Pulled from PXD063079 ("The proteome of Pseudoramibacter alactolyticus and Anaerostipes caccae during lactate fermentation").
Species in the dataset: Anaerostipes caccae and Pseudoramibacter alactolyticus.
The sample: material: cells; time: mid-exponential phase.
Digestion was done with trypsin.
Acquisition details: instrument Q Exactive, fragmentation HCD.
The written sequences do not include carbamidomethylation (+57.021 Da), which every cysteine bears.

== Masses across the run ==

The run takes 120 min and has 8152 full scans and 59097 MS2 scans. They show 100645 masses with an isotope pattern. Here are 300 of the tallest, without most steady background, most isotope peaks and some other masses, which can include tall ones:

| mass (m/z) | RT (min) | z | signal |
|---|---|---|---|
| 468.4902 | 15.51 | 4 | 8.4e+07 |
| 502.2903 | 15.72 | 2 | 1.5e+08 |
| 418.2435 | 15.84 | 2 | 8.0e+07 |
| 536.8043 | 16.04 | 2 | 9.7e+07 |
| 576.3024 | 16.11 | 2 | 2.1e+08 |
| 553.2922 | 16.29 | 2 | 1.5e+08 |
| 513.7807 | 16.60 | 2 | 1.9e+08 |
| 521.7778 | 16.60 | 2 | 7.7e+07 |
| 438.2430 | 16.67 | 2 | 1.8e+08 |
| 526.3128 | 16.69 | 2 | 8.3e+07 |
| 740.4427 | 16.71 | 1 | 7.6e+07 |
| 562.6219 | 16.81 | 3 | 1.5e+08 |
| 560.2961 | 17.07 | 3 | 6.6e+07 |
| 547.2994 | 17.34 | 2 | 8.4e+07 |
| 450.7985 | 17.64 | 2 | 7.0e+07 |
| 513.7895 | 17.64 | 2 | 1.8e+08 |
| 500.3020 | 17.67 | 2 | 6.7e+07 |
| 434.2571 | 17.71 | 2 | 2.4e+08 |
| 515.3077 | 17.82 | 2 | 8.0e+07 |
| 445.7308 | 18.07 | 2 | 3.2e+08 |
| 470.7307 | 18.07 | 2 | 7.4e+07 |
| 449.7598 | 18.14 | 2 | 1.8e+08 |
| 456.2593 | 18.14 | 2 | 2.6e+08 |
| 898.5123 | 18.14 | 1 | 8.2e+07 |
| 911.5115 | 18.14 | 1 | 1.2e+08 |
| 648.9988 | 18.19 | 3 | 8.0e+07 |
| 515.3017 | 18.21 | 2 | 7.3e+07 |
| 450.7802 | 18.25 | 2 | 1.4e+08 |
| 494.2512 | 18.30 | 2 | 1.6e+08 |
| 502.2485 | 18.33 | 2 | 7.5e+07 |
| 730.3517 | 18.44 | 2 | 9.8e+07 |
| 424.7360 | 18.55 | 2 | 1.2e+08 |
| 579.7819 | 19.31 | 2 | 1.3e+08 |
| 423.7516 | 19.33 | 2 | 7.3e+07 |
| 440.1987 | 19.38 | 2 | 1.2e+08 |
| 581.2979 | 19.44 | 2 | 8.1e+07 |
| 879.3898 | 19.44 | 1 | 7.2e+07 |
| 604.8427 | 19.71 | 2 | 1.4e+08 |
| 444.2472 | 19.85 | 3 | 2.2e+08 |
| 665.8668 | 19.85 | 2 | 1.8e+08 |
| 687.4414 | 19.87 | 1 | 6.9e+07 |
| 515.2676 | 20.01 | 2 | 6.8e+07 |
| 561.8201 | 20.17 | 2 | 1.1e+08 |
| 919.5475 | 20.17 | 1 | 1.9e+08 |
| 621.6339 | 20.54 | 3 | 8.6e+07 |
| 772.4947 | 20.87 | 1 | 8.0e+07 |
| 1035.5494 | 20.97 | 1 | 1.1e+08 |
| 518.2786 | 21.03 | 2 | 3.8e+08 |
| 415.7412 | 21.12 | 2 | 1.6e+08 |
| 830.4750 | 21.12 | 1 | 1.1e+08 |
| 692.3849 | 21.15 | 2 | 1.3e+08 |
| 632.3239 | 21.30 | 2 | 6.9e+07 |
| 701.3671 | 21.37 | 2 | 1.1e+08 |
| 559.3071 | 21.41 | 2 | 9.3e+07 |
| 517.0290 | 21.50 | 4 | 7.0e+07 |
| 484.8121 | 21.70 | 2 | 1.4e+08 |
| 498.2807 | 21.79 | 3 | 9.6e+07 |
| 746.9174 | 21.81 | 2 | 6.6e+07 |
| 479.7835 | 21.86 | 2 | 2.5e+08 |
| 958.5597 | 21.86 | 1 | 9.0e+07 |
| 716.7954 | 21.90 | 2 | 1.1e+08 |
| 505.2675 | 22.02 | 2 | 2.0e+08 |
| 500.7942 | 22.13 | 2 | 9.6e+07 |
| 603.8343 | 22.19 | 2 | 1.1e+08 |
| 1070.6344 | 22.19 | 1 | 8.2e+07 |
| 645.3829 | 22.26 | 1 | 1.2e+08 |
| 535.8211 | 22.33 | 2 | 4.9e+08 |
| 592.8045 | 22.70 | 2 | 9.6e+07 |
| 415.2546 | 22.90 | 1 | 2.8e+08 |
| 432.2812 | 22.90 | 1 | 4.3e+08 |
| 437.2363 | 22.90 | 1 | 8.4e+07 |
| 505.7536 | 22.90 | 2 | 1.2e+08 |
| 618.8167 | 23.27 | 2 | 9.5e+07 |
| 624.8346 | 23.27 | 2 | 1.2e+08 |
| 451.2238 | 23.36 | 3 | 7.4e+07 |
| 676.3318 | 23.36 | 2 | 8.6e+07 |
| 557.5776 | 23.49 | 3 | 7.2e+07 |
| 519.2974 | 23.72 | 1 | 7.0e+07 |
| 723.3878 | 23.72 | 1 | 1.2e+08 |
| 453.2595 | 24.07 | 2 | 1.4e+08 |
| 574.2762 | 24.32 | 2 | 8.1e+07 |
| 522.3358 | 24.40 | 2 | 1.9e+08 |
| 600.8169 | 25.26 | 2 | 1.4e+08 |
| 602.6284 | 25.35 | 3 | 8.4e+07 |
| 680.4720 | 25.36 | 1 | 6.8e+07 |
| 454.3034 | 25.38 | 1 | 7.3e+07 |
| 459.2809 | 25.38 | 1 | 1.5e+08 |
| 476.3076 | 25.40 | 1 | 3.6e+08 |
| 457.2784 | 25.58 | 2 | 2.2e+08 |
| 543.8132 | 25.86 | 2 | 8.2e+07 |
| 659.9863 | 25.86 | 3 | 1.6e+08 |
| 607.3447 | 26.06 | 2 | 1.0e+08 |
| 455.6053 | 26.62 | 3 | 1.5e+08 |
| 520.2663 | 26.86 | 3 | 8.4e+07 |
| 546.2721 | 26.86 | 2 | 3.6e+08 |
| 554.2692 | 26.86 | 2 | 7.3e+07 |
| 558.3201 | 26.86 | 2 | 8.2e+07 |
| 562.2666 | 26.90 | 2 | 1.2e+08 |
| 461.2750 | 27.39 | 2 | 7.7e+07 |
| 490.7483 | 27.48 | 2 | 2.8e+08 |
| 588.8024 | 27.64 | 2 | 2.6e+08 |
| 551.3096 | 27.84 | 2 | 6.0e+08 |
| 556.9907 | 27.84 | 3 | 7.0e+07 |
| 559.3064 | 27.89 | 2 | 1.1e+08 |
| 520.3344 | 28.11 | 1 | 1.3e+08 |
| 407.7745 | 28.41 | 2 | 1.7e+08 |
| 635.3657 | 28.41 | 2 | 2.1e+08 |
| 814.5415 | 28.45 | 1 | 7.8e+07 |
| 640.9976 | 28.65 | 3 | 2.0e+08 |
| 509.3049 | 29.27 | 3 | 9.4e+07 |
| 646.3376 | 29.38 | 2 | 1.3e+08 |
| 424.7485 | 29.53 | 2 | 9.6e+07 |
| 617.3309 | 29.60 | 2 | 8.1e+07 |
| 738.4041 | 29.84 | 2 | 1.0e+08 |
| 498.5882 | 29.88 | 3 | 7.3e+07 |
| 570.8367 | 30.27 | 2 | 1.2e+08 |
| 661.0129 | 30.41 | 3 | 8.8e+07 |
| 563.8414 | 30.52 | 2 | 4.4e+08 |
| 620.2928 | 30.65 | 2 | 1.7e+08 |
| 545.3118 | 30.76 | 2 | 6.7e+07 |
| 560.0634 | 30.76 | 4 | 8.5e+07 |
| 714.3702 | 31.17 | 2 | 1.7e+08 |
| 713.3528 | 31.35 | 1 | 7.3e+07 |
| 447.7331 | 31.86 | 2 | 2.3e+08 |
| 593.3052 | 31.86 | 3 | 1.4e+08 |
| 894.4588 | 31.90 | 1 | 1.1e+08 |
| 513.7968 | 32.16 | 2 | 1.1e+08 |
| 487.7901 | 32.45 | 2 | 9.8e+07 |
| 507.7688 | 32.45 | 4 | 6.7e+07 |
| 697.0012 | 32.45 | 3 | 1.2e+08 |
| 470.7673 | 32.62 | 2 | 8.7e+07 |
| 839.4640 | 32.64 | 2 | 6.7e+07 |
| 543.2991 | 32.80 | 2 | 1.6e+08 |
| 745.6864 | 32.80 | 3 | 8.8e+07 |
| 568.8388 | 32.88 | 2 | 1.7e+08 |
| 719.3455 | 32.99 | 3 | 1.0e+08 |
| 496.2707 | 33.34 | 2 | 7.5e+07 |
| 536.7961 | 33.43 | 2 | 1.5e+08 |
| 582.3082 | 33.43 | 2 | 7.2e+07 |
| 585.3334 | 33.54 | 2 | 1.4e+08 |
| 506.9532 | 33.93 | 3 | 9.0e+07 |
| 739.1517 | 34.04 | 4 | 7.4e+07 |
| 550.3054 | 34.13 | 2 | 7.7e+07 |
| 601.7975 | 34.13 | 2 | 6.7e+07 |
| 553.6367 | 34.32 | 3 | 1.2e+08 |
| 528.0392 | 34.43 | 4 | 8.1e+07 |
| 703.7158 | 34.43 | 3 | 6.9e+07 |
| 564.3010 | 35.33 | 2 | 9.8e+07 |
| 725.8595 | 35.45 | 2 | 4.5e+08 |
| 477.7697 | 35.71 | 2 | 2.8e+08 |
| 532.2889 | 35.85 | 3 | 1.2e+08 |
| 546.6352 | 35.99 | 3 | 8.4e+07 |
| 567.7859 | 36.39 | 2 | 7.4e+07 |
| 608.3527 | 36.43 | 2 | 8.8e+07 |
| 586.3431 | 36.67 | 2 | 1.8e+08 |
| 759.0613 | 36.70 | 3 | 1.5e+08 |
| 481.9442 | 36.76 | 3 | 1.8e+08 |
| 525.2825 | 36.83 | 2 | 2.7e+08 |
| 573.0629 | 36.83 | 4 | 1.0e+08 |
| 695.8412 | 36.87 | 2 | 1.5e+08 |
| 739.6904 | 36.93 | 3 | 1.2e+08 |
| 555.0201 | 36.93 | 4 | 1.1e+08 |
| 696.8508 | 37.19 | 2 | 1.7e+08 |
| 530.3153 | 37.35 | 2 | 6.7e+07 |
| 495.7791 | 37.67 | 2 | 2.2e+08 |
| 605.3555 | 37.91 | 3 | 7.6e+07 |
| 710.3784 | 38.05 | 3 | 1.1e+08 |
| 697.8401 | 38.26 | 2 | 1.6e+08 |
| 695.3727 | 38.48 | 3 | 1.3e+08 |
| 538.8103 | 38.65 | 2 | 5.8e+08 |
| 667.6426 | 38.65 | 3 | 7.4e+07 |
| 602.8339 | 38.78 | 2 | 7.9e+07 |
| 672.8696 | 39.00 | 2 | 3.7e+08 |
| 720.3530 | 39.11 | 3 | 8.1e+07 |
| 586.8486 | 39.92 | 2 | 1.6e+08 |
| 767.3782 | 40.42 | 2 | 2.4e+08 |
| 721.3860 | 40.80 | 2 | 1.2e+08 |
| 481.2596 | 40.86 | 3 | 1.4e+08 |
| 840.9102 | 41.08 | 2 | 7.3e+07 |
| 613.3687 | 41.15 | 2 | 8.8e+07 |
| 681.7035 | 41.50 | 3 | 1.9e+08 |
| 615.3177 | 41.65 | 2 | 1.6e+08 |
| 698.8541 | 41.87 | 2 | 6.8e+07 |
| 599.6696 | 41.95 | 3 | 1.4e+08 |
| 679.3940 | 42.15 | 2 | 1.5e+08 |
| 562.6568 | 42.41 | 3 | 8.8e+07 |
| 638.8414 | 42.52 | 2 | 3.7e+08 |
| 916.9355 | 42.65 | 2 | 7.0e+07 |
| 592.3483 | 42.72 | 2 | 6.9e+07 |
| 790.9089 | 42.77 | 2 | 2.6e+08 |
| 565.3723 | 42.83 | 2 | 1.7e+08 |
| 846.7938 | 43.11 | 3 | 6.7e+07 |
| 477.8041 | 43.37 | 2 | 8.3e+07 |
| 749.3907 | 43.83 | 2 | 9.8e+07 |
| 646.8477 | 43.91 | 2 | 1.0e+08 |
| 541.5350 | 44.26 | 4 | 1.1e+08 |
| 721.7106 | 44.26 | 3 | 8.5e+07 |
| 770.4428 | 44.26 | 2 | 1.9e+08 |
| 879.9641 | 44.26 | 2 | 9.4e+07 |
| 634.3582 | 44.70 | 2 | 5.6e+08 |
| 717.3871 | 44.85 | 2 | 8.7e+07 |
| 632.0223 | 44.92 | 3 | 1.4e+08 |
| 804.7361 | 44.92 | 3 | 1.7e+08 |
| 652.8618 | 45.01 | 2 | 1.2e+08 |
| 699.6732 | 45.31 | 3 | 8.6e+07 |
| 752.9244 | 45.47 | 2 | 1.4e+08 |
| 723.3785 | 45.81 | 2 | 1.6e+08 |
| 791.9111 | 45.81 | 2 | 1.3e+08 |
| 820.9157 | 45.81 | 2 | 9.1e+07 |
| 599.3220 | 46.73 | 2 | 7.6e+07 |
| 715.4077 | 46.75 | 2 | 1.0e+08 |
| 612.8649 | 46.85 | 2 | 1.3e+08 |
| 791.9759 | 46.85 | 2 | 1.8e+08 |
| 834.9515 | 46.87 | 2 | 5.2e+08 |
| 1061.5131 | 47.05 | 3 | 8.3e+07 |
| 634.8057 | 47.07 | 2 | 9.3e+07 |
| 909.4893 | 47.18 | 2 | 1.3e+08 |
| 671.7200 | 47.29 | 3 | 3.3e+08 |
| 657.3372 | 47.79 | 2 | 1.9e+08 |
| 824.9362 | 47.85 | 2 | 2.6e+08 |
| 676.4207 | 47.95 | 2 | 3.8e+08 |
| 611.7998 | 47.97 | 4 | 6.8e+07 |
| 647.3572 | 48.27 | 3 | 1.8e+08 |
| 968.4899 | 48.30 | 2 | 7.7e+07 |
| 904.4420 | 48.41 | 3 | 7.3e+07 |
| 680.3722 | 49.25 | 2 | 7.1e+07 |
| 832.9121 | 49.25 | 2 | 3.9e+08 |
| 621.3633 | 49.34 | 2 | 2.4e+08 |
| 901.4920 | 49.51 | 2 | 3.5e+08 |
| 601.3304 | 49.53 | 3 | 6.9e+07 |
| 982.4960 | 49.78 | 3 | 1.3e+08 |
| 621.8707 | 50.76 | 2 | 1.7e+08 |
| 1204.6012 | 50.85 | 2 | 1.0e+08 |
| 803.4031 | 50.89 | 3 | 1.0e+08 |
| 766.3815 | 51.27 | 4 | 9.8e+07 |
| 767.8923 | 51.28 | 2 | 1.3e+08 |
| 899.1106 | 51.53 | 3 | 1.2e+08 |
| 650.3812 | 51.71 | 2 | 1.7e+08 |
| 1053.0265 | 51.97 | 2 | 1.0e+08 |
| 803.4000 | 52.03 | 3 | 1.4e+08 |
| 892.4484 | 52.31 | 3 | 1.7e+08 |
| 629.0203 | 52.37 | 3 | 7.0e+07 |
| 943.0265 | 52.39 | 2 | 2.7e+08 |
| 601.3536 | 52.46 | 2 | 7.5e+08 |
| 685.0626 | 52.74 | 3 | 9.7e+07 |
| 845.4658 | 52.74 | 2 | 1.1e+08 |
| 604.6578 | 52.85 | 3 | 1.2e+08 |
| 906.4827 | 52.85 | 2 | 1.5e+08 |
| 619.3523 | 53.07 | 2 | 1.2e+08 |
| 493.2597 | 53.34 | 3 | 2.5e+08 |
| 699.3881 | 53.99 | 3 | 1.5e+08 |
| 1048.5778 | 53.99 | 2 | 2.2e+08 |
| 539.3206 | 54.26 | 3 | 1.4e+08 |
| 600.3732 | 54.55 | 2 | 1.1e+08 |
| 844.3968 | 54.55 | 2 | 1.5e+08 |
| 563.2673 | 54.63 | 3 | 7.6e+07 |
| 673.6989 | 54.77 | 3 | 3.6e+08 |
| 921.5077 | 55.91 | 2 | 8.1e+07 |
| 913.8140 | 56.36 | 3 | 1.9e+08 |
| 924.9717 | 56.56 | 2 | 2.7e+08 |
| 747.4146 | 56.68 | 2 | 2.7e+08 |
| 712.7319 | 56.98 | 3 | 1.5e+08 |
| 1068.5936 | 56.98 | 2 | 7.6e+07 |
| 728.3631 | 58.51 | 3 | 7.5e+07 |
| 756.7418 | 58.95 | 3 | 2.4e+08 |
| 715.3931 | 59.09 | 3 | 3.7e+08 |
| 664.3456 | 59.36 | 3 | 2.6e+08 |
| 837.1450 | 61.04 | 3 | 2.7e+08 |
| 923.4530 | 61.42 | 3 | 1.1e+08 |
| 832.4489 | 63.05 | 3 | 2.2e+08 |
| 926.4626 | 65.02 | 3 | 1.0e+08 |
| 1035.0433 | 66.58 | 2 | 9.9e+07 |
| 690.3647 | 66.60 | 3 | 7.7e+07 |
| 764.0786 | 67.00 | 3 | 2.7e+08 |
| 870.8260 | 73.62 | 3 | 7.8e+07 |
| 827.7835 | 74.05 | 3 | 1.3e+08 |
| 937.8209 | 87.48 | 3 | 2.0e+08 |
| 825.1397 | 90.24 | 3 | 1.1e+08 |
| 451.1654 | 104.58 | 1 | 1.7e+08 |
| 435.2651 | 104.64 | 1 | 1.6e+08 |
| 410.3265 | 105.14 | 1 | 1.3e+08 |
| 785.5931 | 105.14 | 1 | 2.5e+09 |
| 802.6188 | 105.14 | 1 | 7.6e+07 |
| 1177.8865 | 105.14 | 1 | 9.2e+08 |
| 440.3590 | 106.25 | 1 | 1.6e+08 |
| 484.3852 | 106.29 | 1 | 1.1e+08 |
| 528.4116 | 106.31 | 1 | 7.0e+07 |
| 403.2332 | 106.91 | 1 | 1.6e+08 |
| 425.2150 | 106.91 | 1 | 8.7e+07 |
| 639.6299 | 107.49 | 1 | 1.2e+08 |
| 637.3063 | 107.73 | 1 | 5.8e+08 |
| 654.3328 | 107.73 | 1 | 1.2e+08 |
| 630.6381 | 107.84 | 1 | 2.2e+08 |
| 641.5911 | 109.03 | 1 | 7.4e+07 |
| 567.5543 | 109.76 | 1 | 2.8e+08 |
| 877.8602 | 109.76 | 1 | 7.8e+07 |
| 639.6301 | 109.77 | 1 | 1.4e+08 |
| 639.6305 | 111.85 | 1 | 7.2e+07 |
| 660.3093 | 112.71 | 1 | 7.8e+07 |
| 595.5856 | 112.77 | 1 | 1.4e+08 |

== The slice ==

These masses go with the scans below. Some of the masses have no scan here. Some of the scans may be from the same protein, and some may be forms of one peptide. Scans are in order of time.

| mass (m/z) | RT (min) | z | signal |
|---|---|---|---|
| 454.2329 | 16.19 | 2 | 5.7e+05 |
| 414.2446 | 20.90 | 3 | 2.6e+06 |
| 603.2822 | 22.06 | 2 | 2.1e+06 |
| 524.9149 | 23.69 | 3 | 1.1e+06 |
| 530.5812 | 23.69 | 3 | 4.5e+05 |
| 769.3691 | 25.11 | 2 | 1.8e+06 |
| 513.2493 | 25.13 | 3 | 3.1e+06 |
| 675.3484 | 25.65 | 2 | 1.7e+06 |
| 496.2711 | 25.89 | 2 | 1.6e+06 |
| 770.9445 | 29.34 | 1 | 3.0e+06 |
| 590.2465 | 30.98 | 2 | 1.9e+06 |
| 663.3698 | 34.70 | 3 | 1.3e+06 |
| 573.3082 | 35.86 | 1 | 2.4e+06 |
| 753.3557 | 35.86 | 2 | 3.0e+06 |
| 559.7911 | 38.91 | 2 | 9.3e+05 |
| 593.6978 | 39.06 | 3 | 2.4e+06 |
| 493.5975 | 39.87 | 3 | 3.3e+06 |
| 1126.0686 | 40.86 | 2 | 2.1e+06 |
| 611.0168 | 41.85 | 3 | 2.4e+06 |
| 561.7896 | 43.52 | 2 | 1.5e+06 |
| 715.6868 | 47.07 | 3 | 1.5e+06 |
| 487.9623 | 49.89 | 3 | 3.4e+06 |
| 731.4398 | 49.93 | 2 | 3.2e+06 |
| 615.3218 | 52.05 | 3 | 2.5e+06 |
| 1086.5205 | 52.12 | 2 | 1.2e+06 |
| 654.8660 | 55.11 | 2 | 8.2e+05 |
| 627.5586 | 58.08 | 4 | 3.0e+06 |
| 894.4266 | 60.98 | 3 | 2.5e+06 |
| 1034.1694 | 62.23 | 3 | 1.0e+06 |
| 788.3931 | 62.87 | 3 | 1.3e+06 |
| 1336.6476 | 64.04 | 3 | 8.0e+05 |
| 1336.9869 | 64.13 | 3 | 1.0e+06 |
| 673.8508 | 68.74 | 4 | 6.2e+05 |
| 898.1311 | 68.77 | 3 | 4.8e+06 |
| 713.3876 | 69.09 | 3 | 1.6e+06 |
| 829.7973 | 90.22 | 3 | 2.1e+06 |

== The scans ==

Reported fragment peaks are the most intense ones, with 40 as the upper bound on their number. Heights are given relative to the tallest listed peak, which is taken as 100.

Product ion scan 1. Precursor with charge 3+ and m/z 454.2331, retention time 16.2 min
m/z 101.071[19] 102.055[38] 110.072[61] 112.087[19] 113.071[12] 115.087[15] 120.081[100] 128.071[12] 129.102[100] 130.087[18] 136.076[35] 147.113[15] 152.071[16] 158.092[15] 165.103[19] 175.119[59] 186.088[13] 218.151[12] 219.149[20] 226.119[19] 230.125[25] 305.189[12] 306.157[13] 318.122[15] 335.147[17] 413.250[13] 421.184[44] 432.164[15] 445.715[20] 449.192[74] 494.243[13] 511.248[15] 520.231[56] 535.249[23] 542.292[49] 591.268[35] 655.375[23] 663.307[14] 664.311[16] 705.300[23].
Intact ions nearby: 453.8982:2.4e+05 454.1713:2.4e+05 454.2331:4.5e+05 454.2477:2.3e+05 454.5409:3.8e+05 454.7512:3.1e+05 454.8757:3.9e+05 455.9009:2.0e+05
Assignment: KVNAELNAANCR at M+1
Reliability: confident
Fragment annotation: immonium E 102.055; immonium R-17 112.087; y(1)-17 158.092; y(1) 175.119; y(2)-17 318.122; y(2) 335.147; b(4) 413.250; y(3)-17 432.164; y(3) 449.192; y(4) 520.231; b(5) 542.292; y(5) 591.268; b(6) 655.375; y(6) 705.300

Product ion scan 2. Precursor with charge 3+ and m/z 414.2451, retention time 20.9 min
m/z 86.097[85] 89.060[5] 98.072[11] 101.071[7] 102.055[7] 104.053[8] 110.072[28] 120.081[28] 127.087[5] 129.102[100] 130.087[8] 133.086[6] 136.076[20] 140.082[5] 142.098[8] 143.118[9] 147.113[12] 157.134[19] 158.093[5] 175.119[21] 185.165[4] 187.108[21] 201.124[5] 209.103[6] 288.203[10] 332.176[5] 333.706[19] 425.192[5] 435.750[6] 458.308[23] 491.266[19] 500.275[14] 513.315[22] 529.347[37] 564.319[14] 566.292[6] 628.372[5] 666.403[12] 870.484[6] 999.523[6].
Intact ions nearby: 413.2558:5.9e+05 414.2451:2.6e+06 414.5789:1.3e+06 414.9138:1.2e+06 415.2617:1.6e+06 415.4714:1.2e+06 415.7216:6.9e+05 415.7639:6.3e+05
Assignment: LKEGFHAGLLR
Reliability: confident
Fragment annotation: immonium L/I 86.097; immonium E 102.055; immonium H 110.072; immonium F 120.081; y(1)-17 158.093; y(1) 175.119; internal HA 209.103; y(2) 288.203; y(6)^2 333.706; y(8)^2 435.750; y(4) 458.308; y(9)-18^2 491.266; y(9)^2 500.275; y(5) 529.347; y(10)^2 564.319; y(6) 666.403

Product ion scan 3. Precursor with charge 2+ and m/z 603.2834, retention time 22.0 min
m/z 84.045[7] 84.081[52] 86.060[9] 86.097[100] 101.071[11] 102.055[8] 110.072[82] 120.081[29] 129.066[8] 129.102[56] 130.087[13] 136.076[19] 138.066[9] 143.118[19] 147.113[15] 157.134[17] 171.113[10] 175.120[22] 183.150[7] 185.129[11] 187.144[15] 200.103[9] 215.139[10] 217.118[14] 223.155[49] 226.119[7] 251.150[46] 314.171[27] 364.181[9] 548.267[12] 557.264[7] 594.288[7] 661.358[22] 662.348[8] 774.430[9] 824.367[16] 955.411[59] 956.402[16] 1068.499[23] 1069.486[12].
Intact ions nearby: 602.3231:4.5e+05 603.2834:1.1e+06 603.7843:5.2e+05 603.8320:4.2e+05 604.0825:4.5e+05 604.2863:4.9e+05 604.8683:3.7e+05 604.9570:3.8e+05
Assignment: HLMCFVNER
Reliability: confident
Fragment annotation: immonium E-18 84.045; immonium L/I 86.097; immonium E 102.055; immonium H 110.072; immonium F 120.081; y(1) 175.120; a(2) 223.155; b(2) 251.150; b(3)-18 364.181; y(6) 824.367; y(7) 955.411; y(8) 1068.499

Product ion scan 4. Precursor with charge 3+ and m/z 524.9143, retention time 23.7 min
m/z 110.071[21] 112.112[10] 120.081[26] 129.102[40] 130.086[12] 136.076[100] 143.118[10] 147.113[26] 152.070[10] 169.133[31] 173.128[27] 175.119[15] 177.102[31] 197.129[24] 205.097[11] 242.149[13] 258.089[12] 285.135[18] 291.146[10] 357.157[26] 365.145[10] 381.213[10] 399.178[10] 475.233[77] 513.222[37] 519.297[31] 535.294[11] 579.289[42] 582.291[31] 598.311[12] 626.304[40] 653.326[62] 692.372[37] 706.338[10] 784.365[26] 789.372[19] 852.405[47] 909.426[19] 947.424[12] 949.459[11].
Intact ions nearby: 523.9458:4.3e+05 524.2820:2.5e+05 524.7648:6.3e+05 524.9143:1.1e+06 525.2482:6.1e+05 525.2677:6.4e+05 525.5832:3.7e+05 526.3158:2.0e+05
Assignment: FHNNLYMASNYAK
Reliability: confident
Fragment annotation: immonium H 110.071; immonium F 120.081; y(1)-18 129.102; y(1)-17 130.086; immonium Y 136.076; y(1) 147.113; b(2) 285.135; internal SNY 365.145; y(3) 381.213; b(3) 399.178; b(4) 513.222; y(5) 582.291; a(5) 598.311; b(5) 626.304; y(6) 653.326; y(7) 784.365; b(6) 789.372; y(8) 947.424

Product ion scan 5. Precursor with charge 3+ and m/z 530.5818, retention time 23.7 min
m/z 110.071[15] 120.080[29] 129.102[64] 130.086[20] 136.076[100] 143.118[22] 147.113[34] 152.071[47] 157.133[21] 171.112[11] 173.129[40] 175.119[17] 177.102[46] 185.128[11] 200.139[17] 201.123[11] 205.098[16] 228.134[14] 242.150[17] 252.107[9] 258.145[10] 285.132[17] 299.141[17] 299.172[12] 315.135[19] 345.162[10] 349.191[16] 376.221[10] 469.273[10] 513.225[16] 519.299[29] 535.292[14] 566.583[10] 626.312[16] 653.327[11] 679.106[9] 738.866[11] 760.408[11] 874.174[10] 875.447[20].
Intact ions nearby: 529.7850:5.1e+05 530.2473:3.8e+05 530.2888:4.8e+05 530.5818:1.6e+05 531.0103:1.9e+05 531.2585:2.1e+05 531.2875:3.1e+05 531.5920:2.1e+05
Assignment: FHNNLYM(ox)ASNYAK at M+1
Reliability: probable
Fragment annotation: immonium H 110.071; immonium F 120.080; y(1)-18 129.102; y(1)-17 130.086; immonium Y 136.076; y(1) 147.113; y(2)-18 200.139; y(2)-17 201.123; b(2) 285.132; b(4) 513.225; b(5) 626.312; y(6) 653.327

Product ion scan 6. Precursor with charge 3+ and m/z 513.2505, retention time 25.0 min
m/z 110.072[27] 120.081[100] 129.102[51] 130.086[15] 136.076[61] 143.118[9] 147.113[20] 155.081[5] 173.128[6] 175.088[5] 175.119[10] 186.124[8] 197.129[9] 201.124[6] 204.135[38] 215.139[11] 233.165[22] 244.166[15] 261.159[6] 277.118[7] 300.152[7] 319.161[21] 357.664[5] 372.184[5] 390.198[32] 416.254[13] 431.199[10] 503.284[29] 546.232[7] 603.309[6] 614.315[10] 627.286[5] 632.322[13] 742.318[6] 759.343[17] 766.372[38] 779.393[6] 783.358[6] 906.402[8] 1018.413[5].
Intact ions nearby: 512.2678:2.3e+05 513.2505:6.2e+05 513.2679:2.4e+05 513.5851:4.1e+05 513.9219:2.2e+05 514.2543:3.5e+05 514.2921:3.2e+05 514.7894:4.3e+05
Assignment: YGTHSVNFELADGK
Reliability: confident
Fragment annotation: immonium H 110.072; immonium F 120.081; y(1)-18 129.102; y(1)-17 130.086; immonium Y 136.076; y(1) 147.113; y(2)-18 186.124; y(2) 204.135; internal FE 277.118; y(3) 319.161; y(4)-18 372.184; y(4) 390.198; y(5) 503.284; b(5) 546.232; y(6)-18 614.315; b(6)-18 627.286; y(6) 632.322; b(7)-17 742.318; b(7) 759.343; y(7) 779.393

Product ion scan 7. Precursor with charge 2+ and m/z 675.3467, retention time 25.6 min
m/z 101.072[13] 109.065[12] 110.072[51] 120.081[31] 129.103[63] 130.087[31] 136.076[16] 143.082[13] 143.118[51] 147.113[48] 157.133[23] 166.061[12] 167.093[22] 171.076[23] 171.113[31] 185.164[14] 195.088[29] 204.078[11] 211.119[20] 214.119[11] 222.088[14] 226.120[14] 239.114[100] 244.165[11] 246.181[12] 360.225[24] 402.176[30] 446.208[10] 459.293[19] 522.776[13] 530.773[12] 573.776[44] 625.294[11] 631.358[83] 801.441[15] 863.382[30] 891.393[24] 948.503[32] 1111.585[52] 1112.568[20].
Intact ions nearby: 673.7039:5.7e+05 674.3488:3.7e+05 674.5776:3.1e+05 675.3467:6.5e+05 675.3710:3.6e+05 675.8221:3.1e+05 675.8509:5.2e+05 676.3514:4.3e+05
Assignment: THYFENVVNVK
Reliability: confident
Fragment annotation: immonium H 110.072; immonium F 120.081; y(1)-18 129.103; y(1)-17 130.087; immonium Y 136.076; y(1) 147.113; a(2) 211.119; internal NV 214.119; b(2) 239.114; y(2) 246.181; y(3) 360.225; b(3) 402.176; b(7)^2 446.208; y(4) 459.293; y(7) 801.441; b(7) 891.393; y(8) 948.503; y(9) 1111.585

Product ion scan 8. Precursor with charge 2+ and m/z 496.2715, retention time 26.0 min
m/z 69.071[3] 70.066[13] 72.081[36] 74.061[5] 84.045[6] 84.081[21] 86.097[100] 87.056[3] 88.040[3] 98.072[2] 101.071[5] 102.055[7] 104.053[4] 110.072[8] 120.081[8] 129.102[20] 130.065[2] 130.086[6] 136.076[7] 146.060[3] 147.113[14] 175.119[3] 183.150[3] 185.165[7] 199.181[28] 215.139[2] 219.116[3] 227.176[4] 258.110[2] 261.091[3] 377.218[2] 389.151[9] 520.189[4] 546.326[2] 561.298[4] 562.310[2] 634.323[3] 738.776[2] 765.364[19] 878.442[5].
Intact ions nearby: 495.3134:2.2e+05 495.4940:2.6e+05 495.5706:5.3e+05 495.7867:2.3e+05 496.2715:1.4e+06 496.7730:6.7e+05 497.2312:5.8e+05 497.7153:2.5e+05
Assignment: IIMEQMVK
Reliability: probable
Fragment annotation: immonium V 72.081; immonium E-18 84.045; immonium K-17 84.081; immonium L/I 86.097; immonium Q 101.071; immonium E 102.055; immonium M 104.053; y(1)-18 129.102; y(1)-17 130.086; y(1) 147.113; a(2) 199.181; b(2) 227.176; internal EQ 258.110; internal ME 261.091; y(3) 377.218; internal MEQ 389.151; internal MEQM 520.189; y(5) 634.323; y(6) 765.364; y(7) 878.442

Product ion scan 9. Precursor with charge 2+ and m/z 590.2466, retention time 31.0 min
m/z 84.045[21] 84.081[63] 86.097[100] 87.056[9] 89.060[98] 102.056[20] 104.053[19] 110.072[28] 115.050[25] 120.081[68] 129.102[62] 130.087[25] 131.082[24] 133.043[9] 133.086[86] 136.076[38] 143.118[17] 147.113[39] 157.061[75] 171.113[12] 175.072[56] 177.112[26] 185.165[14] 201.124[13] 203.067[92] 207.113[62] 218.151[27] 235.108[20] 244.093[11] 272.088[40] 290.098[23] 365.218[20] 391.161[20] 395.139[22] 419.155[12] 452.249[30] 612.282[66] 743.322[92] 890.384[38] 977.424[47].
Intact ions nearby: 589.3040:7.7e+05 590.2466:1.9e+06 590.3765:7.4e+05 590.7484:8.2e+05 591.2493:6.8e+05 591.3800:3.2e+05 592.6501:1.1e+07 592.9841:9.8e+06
Assignment: SDSFMCSFAK
Reliability: confident
Fragment annotation: immonium K-17 84.081; immonium M 104.053; immonium F 120.081; y(1)-18 129.102; y(1)-17 130.087; immonium C(cam) 133.043; y(1) 147.113; a(2) 175.072; y(2)-17 201.124; b(2) 203.067; internal SF-28 207.113; y(2) 218.151; internal SF 235.108; b(3)-18 272.088; b(3) 290.098; y(3) 365.218; internal CSF 395.139; b(4)-18 419.155; y(4) 452.249; y(5) 612.282; y(6) 743.322; y(7) 890.384; y(8) 977.424

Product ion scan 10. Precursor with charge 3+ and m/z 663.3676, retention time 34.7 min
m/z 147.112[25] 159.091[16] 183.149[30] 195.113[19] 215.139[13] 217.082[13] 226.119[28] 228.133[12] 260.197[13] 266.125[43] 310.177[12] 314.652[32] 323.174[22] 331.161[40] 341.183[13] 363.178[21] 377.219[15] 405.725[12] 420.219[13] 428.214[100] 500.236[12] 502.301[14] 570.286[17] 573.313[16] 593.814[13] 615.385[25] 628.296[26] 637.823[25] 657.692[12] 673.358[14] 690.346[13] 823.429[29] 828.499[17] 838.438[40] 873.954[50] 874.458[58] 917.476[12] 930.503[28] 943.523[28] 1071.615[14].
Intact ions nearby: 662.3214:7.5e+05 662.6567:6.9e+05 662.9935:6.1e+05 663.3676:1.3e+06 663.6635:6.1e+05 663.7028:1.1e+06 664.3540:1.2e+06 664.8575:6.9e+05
Assignment: KITMQDSIKDNVINQIK
Reliability: confident
Fragment annotation: y(1) 147.112; y(2) 260.197; y(4) 502.301; y(5) 615.385; b(11)^2 637.823; p-17^3 657.692; y(14)^2 823.429; y(7) 828.499; y(15)^2 873.954; y(15)^2 isotope 874.458; b(8) 917.476; y(16)^2 930.503; y(8) 943.523; y(9) 1071.615

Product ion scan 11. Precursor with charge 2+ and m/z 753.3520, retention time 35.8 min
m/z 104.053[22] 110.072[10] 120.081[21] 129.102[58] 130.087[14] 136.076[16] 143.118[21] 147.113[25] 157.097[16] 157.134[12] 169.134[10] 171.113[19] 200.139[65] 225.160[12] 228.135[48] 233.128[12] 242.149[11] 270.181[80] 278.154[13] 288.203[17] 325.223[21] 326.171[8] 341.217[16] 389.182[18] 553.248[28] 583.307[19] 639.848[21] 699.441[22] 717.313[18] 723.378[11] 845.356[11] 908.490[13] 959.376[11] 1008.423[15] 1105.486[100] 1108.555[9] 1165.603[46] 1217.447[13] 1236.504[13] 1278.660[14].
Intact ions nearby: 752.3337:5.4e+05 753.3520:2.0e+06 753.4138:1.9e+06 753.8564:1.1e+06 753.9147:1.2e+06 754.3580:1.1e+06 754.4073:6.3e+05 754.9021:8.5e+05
Assignment: VGLMPYQYEYDK
Reliability: confident
Fragment annotation: immonium M 104.053; a(2) 129.102; y(1)-17 130.087; immonium Y 136.076; internal GL-28 143.118; y(1) 147.113; b(2) 157.097; internal GL 171.113; b(3) 270.181; internal PYQ 389.182; y(8)^2 553.248; y(5) 717.313; y(6) 845.356; y(7) 1008.423; y(8) 1105.486; y(9) 1236.504

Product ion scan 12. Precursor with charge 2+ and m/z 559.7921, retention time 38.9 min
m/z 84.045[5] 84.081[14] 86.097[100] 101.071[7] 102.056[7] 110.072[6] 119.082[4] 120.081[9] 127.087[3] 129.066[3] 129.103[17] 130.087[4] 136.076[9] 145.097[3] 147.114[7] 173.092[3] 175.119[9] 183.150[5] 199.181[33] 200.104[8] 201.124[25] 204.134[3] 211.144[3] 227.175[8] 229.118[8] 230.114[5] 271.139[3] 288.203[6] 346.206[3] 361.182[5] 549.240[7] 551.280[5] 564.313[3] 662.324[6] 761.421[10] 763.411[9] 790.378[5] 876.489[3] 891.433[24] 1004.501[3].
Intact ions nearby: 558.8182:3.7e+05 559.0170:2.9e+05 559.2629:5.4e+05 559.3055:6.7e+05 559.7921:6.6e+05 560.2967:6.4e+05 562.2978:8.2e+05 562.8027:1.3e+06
Assignment: DLEPIADFAK
Reliability: probable
Fragment annotation: immonium E-18 84.045; immonium K-17 84.081; immonium L/I 86.097; immonium E 102.056; immonium F 120.081; y(1)-18 129.103; y(1)-17 130.087; y(1) 147.114; internal PI-28 183.150; a(2) 201.124; internal PI 211.144; b(2) 229.118; y(5) 551.280; y(7) 761.421

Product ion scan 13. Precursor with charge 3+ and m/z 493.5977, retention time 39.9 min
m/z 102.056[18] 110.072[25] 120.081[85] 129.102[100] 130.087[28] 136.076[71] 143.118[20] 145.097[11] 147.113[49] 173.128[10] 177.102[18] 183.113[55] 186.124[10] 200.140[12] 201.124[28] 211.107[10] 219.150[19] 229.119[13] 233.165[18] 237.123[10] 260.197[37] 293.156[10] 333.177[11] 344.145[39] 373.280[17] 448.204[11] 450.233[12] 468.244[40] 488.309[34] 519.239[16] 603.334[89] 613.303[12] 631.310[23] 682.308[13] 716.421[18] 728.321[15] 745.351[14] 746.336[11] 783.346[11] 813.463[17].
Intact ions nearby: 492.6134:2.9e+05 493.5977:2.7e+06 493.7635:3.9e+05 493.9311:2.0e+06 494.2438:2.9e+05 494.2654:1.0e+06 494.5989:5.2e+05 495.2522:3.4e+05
Assignment: EVKEYNIDDLLK
Reliability: confident
Fragment annotation: a(1) 102.056; y(1)-18 129.102; y(1)-17 130.087; immonium Y 136.076; y(1) 147.113; a(2) 201.124; b(2)-18 211.107; b(2) 229.119; y(2) 260.197; internal IDD 344.145; y(3) 373.280; b(4)-18 468.244; y(4) 488.309; y(5) 603.334; b(5)-18 631.310; y(6) 716.421; b(6)-18 745.351; b(6)-17 746.336

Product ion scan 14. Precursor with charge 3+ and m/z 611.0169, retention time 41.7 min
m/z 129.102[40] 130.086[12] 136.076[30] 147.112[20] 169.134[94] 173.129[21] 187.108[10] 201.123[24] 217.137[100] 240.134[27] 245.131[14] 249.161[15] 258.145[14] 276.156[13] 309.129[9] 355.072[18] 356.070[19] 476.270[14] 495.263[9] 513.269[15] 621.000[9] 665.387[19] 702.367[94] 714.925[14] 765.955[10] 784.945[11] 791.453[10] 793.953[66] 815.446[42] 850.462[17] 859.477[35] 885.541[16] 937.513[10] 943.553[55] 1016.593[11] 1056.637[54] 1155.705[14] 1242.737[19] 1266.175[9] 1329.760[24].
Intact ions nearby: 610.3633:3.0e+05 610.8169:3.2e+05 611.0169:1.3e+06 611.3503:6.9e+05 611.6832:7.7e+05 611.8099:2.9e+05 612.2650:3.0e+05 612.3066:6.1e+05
Assignment: IMGTVSSVIKIPETVEK
Reliability: confident
Fragment annotation: y(1)-18 129.102; y(1)-17 130.086; y(1) 147.112; internal TV-28 173.129; internal VS 187.108; internal TV 201.123; a(2) 217.137; b(2) 245.131; y(2)-18 258.145; y(2) 276.156; y(4) 476.270; y(12)^2 665.387; y(6) 702.367; y(13)^2 714.925; y(15)-18^2 784.945; y(15)^2 793.953; y(7) 815.446; y(16)-18^2 850.462; y(16)^2 859.477; y(8) 943.553; b(10) 1016.593; y(9) 1056.637; y(10) 1155.705; y(11) 1242.737; y(12) 1329.760

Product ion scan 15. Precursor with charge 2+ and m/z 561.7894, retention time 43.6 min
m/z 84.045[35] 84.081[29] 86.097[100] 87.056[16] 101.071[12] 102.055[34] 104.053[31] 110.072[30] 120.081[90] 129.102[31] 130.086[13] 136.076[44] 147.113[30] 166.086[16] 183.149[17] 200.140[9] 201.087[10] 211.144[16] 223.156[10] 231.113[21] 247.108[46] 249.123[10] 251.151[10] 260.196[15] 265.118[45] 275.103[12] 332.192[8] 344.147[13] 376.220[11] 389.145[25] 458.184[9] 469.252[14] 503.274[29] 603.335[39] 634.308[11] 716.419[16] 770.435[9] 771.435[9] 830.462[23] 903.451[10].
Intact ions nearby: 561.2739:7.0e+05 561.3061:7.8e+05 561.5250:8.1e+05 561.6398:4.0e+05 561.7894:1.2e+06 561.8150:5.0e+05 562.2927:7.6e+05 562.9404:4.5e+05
Relative to scan 13, this peptide measures about 356.21 Da lighter. Recurring here: that scan's y(1), y(2), y(5) and y(6).
Assignment: EYNIDDLLK
Reliability: confident
Fragment annotation: immonium E-18 84.045; immonium K-17 84.081; immonium L/I 86.097; immonium N 87.056; a(1) 102.055; y(1)-18 129.102; y(1)-17 130.086; immonium Y 136.076; y(1) 147.113; y(2) 260.196; a(2) 265.118; b(2)-18 275.103; internal IDD 344.147; b(3)-18 389.145; y(5) 603.335; y(6) 716.419; y(7) 830.462

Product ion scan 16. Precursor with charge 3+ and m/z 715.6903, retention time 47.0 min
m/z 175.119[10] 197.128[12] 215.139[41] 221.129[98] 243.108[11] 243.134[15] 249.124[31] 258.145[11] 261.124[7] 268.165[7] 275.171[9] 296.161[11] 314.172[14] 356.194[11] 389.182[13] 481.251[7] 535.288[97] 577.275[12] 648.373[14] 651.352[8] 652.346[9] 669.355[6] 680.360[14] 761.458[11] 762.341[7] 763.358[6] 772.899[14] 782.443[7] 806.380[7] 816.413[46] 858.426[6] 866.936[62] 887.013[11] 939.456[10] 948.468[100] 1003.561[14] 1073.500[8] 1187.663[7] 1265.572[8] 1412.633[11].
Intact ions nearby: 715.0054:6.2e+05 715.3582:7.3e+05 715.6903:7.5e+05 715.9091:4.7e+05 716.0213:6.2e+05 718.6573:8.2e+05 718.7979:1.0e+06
Assignment: TFYTSNAGLVELRDEICR at M+1
Reliability: probable
Fragment annotation: y(1) 175.119; internal EL-28 215.139; a(2) 221.129; internal NAG 243.108; internal EL 243.134; b(2) 249.124; internal NAGL 356.194; y(7)^2 481.251; y(4) 577.275; y(11)^2 680.360; y(13)^2 772.899; y(14)^2 816.413; y(15)-17^2 858.426; y(15)^2 866.936; y(16)-18^2 939.456; y(16)^2 948.468; y(8)-17 1073.500

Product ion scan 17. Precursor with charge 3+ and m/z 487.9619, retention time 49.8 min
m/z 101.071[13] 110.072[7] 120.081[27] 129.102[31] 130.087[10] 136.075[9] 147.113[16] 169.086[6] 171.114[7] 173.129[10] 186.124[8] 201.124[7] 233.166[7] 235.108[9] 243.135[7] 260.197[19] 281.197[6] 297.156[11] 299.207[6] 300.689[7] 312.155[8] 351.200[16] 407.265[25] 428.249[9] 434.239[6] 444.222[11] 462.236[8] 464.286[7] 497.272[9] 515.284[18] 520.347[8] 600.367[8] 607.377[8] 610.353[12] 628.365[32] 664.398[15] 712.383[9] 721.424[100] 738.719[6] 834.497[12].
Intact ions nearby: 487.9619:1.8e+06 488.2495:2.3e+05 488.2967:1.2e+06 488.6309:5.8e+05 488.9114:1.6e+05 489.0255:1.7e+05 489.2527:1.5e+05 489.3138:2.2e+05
Assignment: GKLESILGGSIFLK
Reliability: confident
Fragment annotation: immonium F 120.081; y(1)-18 129.102; y(1)-17 130.087; y(1) 147.113; internal LG 171.114; internal SI-28 173.129; b(2) 186.124; internal SI 201.124; internal LE 243.135; y(2) 260.197; b(3)-18 281.197; b(3) 299.207; y(3) 407.265; b(4) 428.249; b(5)-18 497.272; b(5) 515.284; y(4) 520.347; a(6) 600.367; y(5) 607.377; b(6)-18 610.353; b(6) 628.365; y(6) 664.398; y(7) 721.424; y(8) 834.497

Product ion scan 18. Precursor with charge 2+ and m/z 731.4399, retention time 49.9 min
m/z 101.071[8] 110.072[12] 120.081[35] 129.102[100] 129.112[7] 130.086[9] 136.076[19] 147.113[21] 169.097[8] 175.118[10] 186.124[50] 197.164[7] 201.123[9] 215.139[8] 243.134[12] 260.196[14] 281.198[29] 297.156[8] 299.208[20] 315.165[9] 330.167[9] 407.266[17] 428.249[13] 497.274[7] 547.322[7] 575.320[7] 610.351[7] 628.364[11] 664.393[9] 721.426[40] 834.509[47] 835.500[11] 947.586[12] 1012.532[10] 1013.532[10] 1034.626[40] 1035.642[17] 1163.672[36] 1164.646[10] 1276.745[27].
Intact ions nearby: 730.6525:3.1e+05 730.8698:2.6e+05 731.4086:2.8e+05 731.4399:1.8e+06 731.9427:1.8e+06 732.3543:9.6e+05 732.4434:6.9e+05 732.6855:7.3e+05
The same neutral mass as scan 17, in a different charge state and at about the same time. Recurring here: that scan's b(4), b(6), y(1), y(2), y(3), y(6), y(7) and y(8).
Assignment: GKLESILGGSIFLK
Reliability: confident
Fragment annotation: immonium F 120.081; y(1)-18 129.102; y(1)-17 130.086; y(1) 147.113; b(2)-17 169.097; b(2) 186.124; internal SI 201.123; internal LE-28 215.139; internal LE 243.134; y(2) 260.196; b(3)-18 281.198; b(3) 299.208; internal LGGS 315.165; internal LES 330.167; y(3) 407.266; b(4) 428.249; b(5)-18 497.274; b(6)-18 610.351; b(6) 628.364; y(6) 664.393; y(7) 721.426; y(8) 834.509; y(9) 947.586; y(10) 1034.626; y(11) 1163.672; y(12) 1276.745

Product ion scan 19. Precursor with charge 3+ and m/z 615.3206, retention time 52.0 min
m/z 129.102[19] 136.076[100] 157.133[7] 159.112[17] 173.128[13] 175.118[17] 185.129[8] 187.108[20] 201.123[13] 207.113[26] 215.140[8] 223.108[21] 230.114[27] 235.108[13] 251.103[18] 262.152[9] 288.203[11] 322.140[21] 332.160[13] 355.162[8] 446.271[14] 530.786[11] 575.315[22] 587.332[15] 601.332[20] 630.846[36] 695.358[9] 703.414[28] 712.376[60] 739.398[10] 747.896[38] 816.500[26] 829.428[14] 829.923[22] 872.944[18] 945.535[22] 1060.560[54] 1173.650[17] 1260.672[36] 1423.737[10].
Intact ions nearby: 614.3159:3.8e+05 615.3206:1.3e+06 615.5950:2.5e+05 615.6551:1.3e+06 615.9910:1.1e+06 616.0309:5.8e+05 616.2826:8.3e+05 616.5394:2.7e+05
Assignment: VSYAYSIDELKEALSR
Reliability: confident
Fragment annotation: immonium Y 136.076; internal AL-28 157.133; a(2) 159.112; internal SI-28 173.128; y(1) 175.118; internal AL 185.129; b(2) 187.108; internal SI 201.123; internal YA-28 207.113; internal SY-28 223.108; internal YA 235.108; internal SY 251.103; y(2) 262.152; internal SYA 322.140; b(3)-18 332.160; y(4) 446.271; y(9)^2 530.786; y(5) 575.315; y(10)^2 587.332; y(11)^2 630.846; y(6) 703.414; y(12)^2 712.376; y(13)^2 747.896; y(7) 816.500; y(14)^2 829.428; y(14)^2 isotope 829.923; y(15)^2 872.944; y(8) 945.535; y(9) 1060.560; y(10) 1173.650; y(11) 1260.672; y(12) 1423.737

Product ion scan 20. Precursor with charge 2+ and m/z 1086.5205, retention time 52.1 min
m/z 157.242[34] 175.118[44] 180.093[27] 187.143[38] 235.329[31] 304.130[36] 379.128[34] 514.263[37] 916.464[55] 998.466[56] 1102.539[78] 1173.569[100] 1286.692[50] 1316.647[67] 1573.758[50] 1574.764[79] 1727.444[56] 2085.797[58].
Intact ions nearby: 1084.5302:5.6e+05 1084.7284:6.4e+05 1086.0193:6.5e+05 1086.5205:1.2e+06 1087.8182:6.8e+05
Assignment: SSFYLTDAIAADHFINETR at M+1
Reliability: probable
Fragment annotation: y(1) 175.118; b(3)-18 304.130; y(7) 916.464; b(9) 998.466; y(9) 1102.539; y(10) 1173.569; y(14) 1573.758; y(14) isotope 1574.764

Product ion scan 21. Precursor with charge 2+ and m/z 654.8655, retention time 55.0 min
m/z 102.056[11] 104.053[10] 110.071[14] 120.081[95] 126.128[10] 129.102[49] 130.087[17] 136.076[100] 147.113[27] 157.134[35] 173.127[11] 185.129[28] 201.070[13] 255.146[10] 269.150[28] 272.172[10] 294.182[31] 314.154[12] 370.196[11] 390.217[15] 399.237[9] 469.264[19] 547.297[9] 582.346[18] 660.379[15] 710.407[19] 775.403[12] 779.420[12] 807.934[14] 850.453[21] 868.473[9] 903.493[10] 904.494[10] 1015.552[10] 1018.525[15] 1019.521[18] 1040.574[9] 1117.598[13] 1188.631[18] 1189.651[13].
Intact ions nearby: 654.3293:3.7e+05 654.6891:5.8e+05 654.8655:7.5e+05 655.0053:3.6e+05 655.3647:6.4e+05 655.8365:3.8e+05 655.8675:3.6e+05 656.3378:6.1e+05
Assignment: ELAPVSISAFFK
Reliability: probable
Fragment annotation: a(1) 102.056; immonium F 120.081; y(1)-18 129.102; y(1)-17 130.087; y(1) 147.113; y(2) 294.182; b(7) 710.407; b(8)-18 779.420; b(9)-18 850.453; b(9) 868.473; b(10) 1015.552

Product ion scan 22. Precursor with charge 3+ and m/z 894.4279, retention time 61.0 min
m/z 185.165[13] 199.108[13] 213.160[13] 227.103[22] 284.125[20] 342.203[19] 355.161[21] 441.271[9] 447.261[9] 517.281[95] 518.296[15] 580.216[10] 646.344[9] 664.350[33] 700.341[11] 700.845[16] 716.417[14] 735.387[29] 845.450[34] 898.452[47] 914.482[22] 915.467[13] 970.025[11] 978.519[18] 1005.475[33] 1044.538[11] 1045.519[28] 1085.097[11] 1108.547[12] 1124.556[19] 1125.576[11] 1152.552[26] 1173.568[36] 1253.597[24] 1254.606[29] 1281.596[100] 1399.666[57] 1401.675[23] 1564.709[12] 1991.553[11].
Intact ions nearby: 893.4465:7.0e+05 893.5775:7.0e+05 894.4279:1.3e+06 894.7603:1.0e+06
Assignment: FRELGLECFEPEGAFYAFPCIK at M+1
Reliability: confident
Fragment annotation: internal EP-28 199.108; internal EP 227.103; internal PEG 284.125; internal PEGA 355.161; y(4) 517.281; y(5) 664.350; y(12)^2 700.341; y(12)^2 isotope 700.845; b(6) 716.417; y(6) 735.387; b(7) 845.450; y(7) 898.452; b(8) 1005.475; y(8) 1045.519; a(9) 1124.556; b(9) 1152.552; y(10) 1173.568; a(10) 1253.597; a(10) isotope 1254.606; b(10) 1281.596; y(12) 1399.666; b(13) 1564.709

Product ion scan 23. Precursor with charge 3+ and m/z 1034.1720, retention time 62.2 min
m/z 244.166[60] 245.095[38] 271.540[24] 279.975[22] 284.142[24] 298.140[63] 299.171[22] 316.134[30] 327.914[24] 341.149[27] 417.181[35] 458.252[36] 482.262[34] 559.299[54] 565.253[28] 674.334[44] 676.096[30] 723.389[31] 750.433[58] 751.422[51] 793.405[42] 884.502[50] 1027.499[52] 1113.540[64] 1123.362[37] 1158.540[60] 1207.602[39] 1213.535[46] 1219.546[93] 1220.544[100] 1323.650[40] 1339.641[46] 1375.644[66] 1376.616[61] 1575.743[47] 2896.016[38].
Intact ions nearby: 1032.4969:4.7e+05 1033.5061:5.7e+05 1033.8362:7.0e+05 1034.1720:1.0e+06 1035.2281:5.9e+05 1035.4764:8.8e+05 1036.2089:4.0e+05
Assignment: KFFDIVSEM(ox)PEAISLGVGEPDFDTPWR at M+2
Reliability: probable
Fragment annotation: y(3) 458.252; y(4) 559.299; y(5) 674.334; b(6) 750.433; p-18^3 1027.499; b(9) 1113.540; y(10) 1219.546; y(10) isotope 1220.544; b(11) 1339.641; y(12) 1375.644; y(14) 1575.743

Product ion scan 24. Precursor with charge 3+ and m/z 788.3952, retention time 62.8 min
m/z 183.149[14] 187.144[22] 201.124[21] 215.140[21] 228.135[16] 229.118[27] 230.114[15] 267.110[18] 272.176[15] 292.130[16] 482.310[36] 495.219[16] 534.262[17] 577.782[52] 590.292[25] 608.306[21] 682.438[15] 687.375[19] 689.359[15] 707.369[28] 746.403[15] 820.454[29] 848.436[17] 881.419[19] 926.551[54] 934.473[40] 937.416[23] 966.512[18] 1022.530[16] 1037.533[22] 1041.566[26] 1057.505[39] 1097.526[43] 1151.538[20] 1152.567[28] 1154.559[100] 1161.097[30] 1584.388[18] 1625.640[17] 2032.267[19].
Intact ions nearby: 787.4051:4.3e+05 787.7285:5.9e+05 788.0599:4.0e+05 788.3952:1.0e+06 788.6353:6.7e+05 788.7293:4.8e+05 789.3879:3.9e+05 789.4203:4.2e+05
Assignment: EHDLLVISDEIYSELTYGHK at M+2
Reliability: probable
Fragment annotation: b(2) 267.110; b(4) 495.219; b(5)-18 590.292; b(5) 608.306; b(6)-18 689.359; b(6) 707.369; b(7) 820.454; y(8) 934.473; b(9) 1022.530; y(9) 1097.526; b(10) 1151.538

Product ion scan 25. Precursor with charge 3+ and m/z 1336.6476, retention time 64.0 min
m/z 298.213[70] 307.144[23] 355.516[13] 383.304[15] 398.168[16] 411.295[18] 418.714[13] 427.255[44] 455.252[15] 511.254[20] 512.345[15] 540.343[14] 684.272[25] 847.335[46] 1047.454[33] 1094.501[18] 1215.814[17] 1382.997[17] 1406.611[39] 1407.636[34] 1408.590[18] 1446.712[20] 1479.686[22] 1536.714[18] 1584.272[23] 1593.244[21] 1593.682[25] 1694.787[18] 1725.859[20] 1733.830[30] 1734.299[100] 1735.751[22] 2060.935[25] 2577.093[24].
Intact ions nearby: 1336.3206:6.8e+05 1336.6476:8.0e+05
Assignment: IALLEPGEN(deam)ITVEGTLFNSGTEKGEPYVSIYFDDCK at M+1
Reliability: unlikely
Close rivals: IALLEPGENITVEGTLFN(deam)SGTEKGEPYVSIYFDDCK at M+1 (unlikely)
Fragment annotation (best match): b(3) 298.213; y(2) 307.144; a(4) 383.304; b(4) 411.295; internal ALLE 427.255; internal SIYF 511.254; a(5) 512.345; b(5) 540.343; y(5) 684.272; y(6) 847.335; y(8) 1047.454; y(11) 1406.611; y(31)^2 1734.299

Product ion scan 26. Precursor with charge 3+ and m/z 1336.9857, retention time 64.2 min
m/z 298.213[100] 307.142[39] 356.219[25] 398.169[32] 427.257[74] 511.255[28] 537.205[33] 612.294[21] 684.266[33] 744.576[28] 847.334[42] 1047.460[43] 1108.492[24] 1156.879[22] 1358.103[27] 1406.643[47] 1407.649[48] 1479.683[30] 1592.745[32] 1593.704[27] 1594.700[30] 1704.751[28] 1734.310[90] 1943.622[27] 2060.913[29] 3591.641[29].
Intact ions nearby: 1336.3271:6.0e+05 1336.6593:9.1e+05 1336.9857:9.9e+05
Assignment: IALLEPGEN(deam)ITVEGTLFNSGTEKGEPYVSIYFDDCK at M+2
Reliability: possible
Close rivals: IALLEPGENITVEGTLFN(deam)SGTEKGEPYVSIYFDDCK at M+2 (possible)
Fragment annotation (best match): b(3) 298.213; y(2) 307.142; internal LLE 356.219; internal ALLE 427.257; internal SIYF 511.255; y(4) 537.205; y(5) 684.266; y(6) 847.334; y(8) 1047.460; y(11) 1406.643; y(11) isotope 1407.649; y(28)^2 1592.745; y(31)^2 1734.310

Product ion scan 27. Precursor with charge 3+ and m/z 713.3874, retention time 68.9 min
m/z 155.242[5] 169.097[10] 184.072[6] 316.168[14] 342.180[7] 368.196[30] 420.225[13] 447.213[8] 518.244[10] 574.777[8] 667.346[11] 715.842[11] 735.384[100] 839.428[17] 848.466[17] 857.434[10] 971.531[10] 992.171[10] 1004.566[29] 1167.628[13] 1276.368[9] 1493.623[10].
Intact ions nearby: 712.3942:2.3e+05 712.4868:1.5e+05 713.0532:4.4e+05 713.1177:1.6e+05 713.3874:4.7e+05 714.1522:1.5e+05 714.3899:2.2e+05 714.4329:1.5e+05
Assignment: unknown
A peptide near this m/z would explain some peaks: EGINVTATAIYGVIPAFMAAK (3+), giving y(4) 420.225; y(7) 735.384; y(8) 848.466; b(9) 857.434; y(10) 1004.566; y(11) 1167.628

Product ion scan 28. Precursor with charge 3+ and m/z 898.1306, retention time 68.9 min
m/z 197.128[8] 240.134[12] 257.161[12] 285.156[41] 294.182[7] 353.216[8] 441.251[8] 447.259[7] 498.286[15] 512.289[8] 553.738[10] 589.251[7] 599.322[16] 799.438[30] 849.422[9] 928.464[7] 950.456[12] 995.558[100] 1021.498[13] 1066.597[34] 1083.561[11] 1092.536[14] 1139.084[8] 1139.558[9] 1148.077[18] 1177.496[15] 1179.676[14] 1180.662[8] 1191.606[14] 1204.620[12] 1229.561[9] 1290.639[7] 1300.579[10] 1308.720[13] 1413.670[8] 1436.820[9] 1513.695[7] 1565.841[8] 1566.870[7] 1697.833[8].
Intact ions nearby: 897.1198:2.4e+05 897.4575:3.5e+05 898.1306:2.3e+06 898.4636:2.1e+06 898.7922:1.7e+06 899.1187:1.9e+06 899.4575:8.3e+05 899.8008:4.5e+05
Assignment: GNLLENEDEIEKELAPVSISAFFK
Reliability: confident
Fragment annotation: internal PV 197.128; a(3) 257.161; b(3) 285.156; y(2) 294.182; y(3) 441.251; y(9)^2 498.286; y(4) 512.289; y(5) 599.322; y(7) 799.438; b(15)^2 849.422; y(9) 995.558; y(10) 1066.597; y(19)^2 1083.561; y(20)-17^2 1139.558; y(20)^2 1148.077; y(11) 1179.676; y(21)^2 1204.620; y(12) 1308.720; y(13) 1436.820; b(13) 1513.695; b(15) 1697.833

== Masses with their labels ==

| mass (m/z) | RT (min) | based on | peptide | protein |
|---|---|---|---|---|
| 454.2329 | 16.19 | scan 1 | KVNAELNAANCR at M+1 | cst2 |
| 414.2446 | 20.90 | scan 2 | LKEGFHAGLLR | cst2 |
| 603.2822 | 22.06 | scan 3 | HLMCFVNER | Lipoprotein (B0MB89) |
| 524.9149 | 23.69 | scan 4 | FHNNLYMASNYAK | cst2 |
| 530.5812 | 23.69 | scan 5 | FHNNLYM(ox)ASNYAK at M+1 | cst2 |
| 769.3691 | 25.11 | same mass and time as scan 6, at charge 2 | YGTHSVNFELADGK | Lipoprotein (B0MB89) |
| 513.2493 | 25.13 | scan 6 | YGTHSVNFELADGK | Lipoprotein (B0MB89) |
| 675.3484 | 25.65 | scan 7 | THYFENVVNVK | cst2 |
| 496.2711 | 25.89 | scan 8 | IIMEQMVK | Aminotransferase (B0MEL5) |
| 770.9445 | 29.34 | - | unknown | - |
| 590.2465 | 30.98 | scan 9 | SDSFMCSFAK | Lipoprotein (B0MB89) |
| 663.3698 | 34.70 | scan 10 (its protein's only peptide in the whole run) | KITMQDSIKDNVINQIK | PPIC-type PPIASE domain protein (B0MFR3) (rests on one peptide) |
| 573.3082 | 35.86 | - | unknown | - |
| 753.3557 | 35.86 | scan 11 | VGLMPYQYEYDK | cst2 |
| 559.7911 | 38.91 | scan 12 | DLEPIADFAK | Aminotransferase (B0MEL5) |
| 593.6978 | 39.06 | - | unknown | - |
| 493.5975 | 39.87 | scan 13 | EVKEYNIDDLLK | Lipoprotein (B0MB89) |
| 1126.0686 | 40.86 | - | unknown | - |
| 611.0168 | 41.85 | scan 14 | IMGTVSSVIKIPETVEK | Lipoprotein (B0MB89) |
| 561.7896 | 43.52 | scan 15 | EYNIDDLLK | Lipoprotein (B0MB89) |
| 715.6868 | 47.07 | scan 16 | TFYTSNAGLVELRDEICR at M+1 | Aminotransferase (B0MEL5) |
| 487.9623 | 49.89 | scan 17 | GKLESILGGSIFLK | Lipoprotein (B0MB89) |
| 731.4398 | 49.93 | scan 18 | GKLESILGGSIFLK | Lipoprotein (B0MB89) |
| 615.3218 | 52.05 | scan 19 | VSYAYSIDELKEALSR | Aminotransferase (B0MEL5) |
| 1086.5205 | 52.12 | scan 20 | SSFYLTDAIAADHFINETR at M+1 | cst2 |
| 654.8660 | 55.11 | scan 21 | ELAPVSISAFFK | cst2 |
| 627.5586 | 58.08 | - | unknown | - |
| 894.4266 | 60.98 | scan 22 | FRELGLECFEPEGAFYAFPCIK at M+1 | Aminotransferase (B0MEL5) |
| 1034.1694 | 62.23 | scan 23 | KFFDIVSEM(ox)PEAISLGVGEPDFDTPWR at M+2 | Aminotransferase (B0MEL5) |
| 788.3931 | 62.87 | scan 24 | EHDLLVISDEIYSELTYGHK at M+2 | Aminotransferase (B0MEL5) |
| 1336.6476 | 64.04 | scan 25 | IALLEPGEN(deam)ITVEGTLFNSGTEKGEPYVSIYFDDCK at M+1 (only a guess) | Lipoprotein (B0MB89), if the peptide is right |
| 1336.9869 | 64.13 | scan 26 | IALLEPGEN(deam)ITVEGTLFNSGTEKGEPYVSIYFDDCK at M+2 (uncertain) | Lipoprotein (B0MB89) |
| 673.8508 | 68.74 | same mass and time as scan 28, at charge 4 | GNLLENEDEIEKELAPVSISAFFK | cst2 |
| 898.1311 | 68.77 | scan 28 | GNLLENEDEIEKELAPVSISAFFK | cst2 |
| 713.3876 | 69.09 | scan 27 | unknown | - |
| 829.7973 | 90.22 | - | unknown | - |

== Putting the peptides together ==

- Scans 1, 2, 4, 5, 7, 11, 20, 21 and 28: 8 peptides of CRISPR-associated regulatory protein, DevR family (cst2, B0MFZ8, Anaerostipes caccae). These scans cover residues 71-82, 100-131, 144-155, 223-233 and 247-281 of its 293 residues.
- Scans 3, 6, 9, 13, 14, 15, 17, 18 and 26: 8 peptides of Lipoprotein (ANACAC_00816, B0MB89, Anaerostipes caccae). These scans cover residues 24-35, 84-97, 103-112, 119-154, 185-201 and 225-247 of its 286 residues. Scan 25 may belong here too.
- Scans 8, 12, 16, 19, 22, 23 and 24: 7 peptides of Aminotransferase (ANACAC_02010, B0MEL5, Anaerostipes caccae). These scans cover residues 19-45, 59-76, 182-211, 250-257, 303-324 and 361-376 of its 386 residues.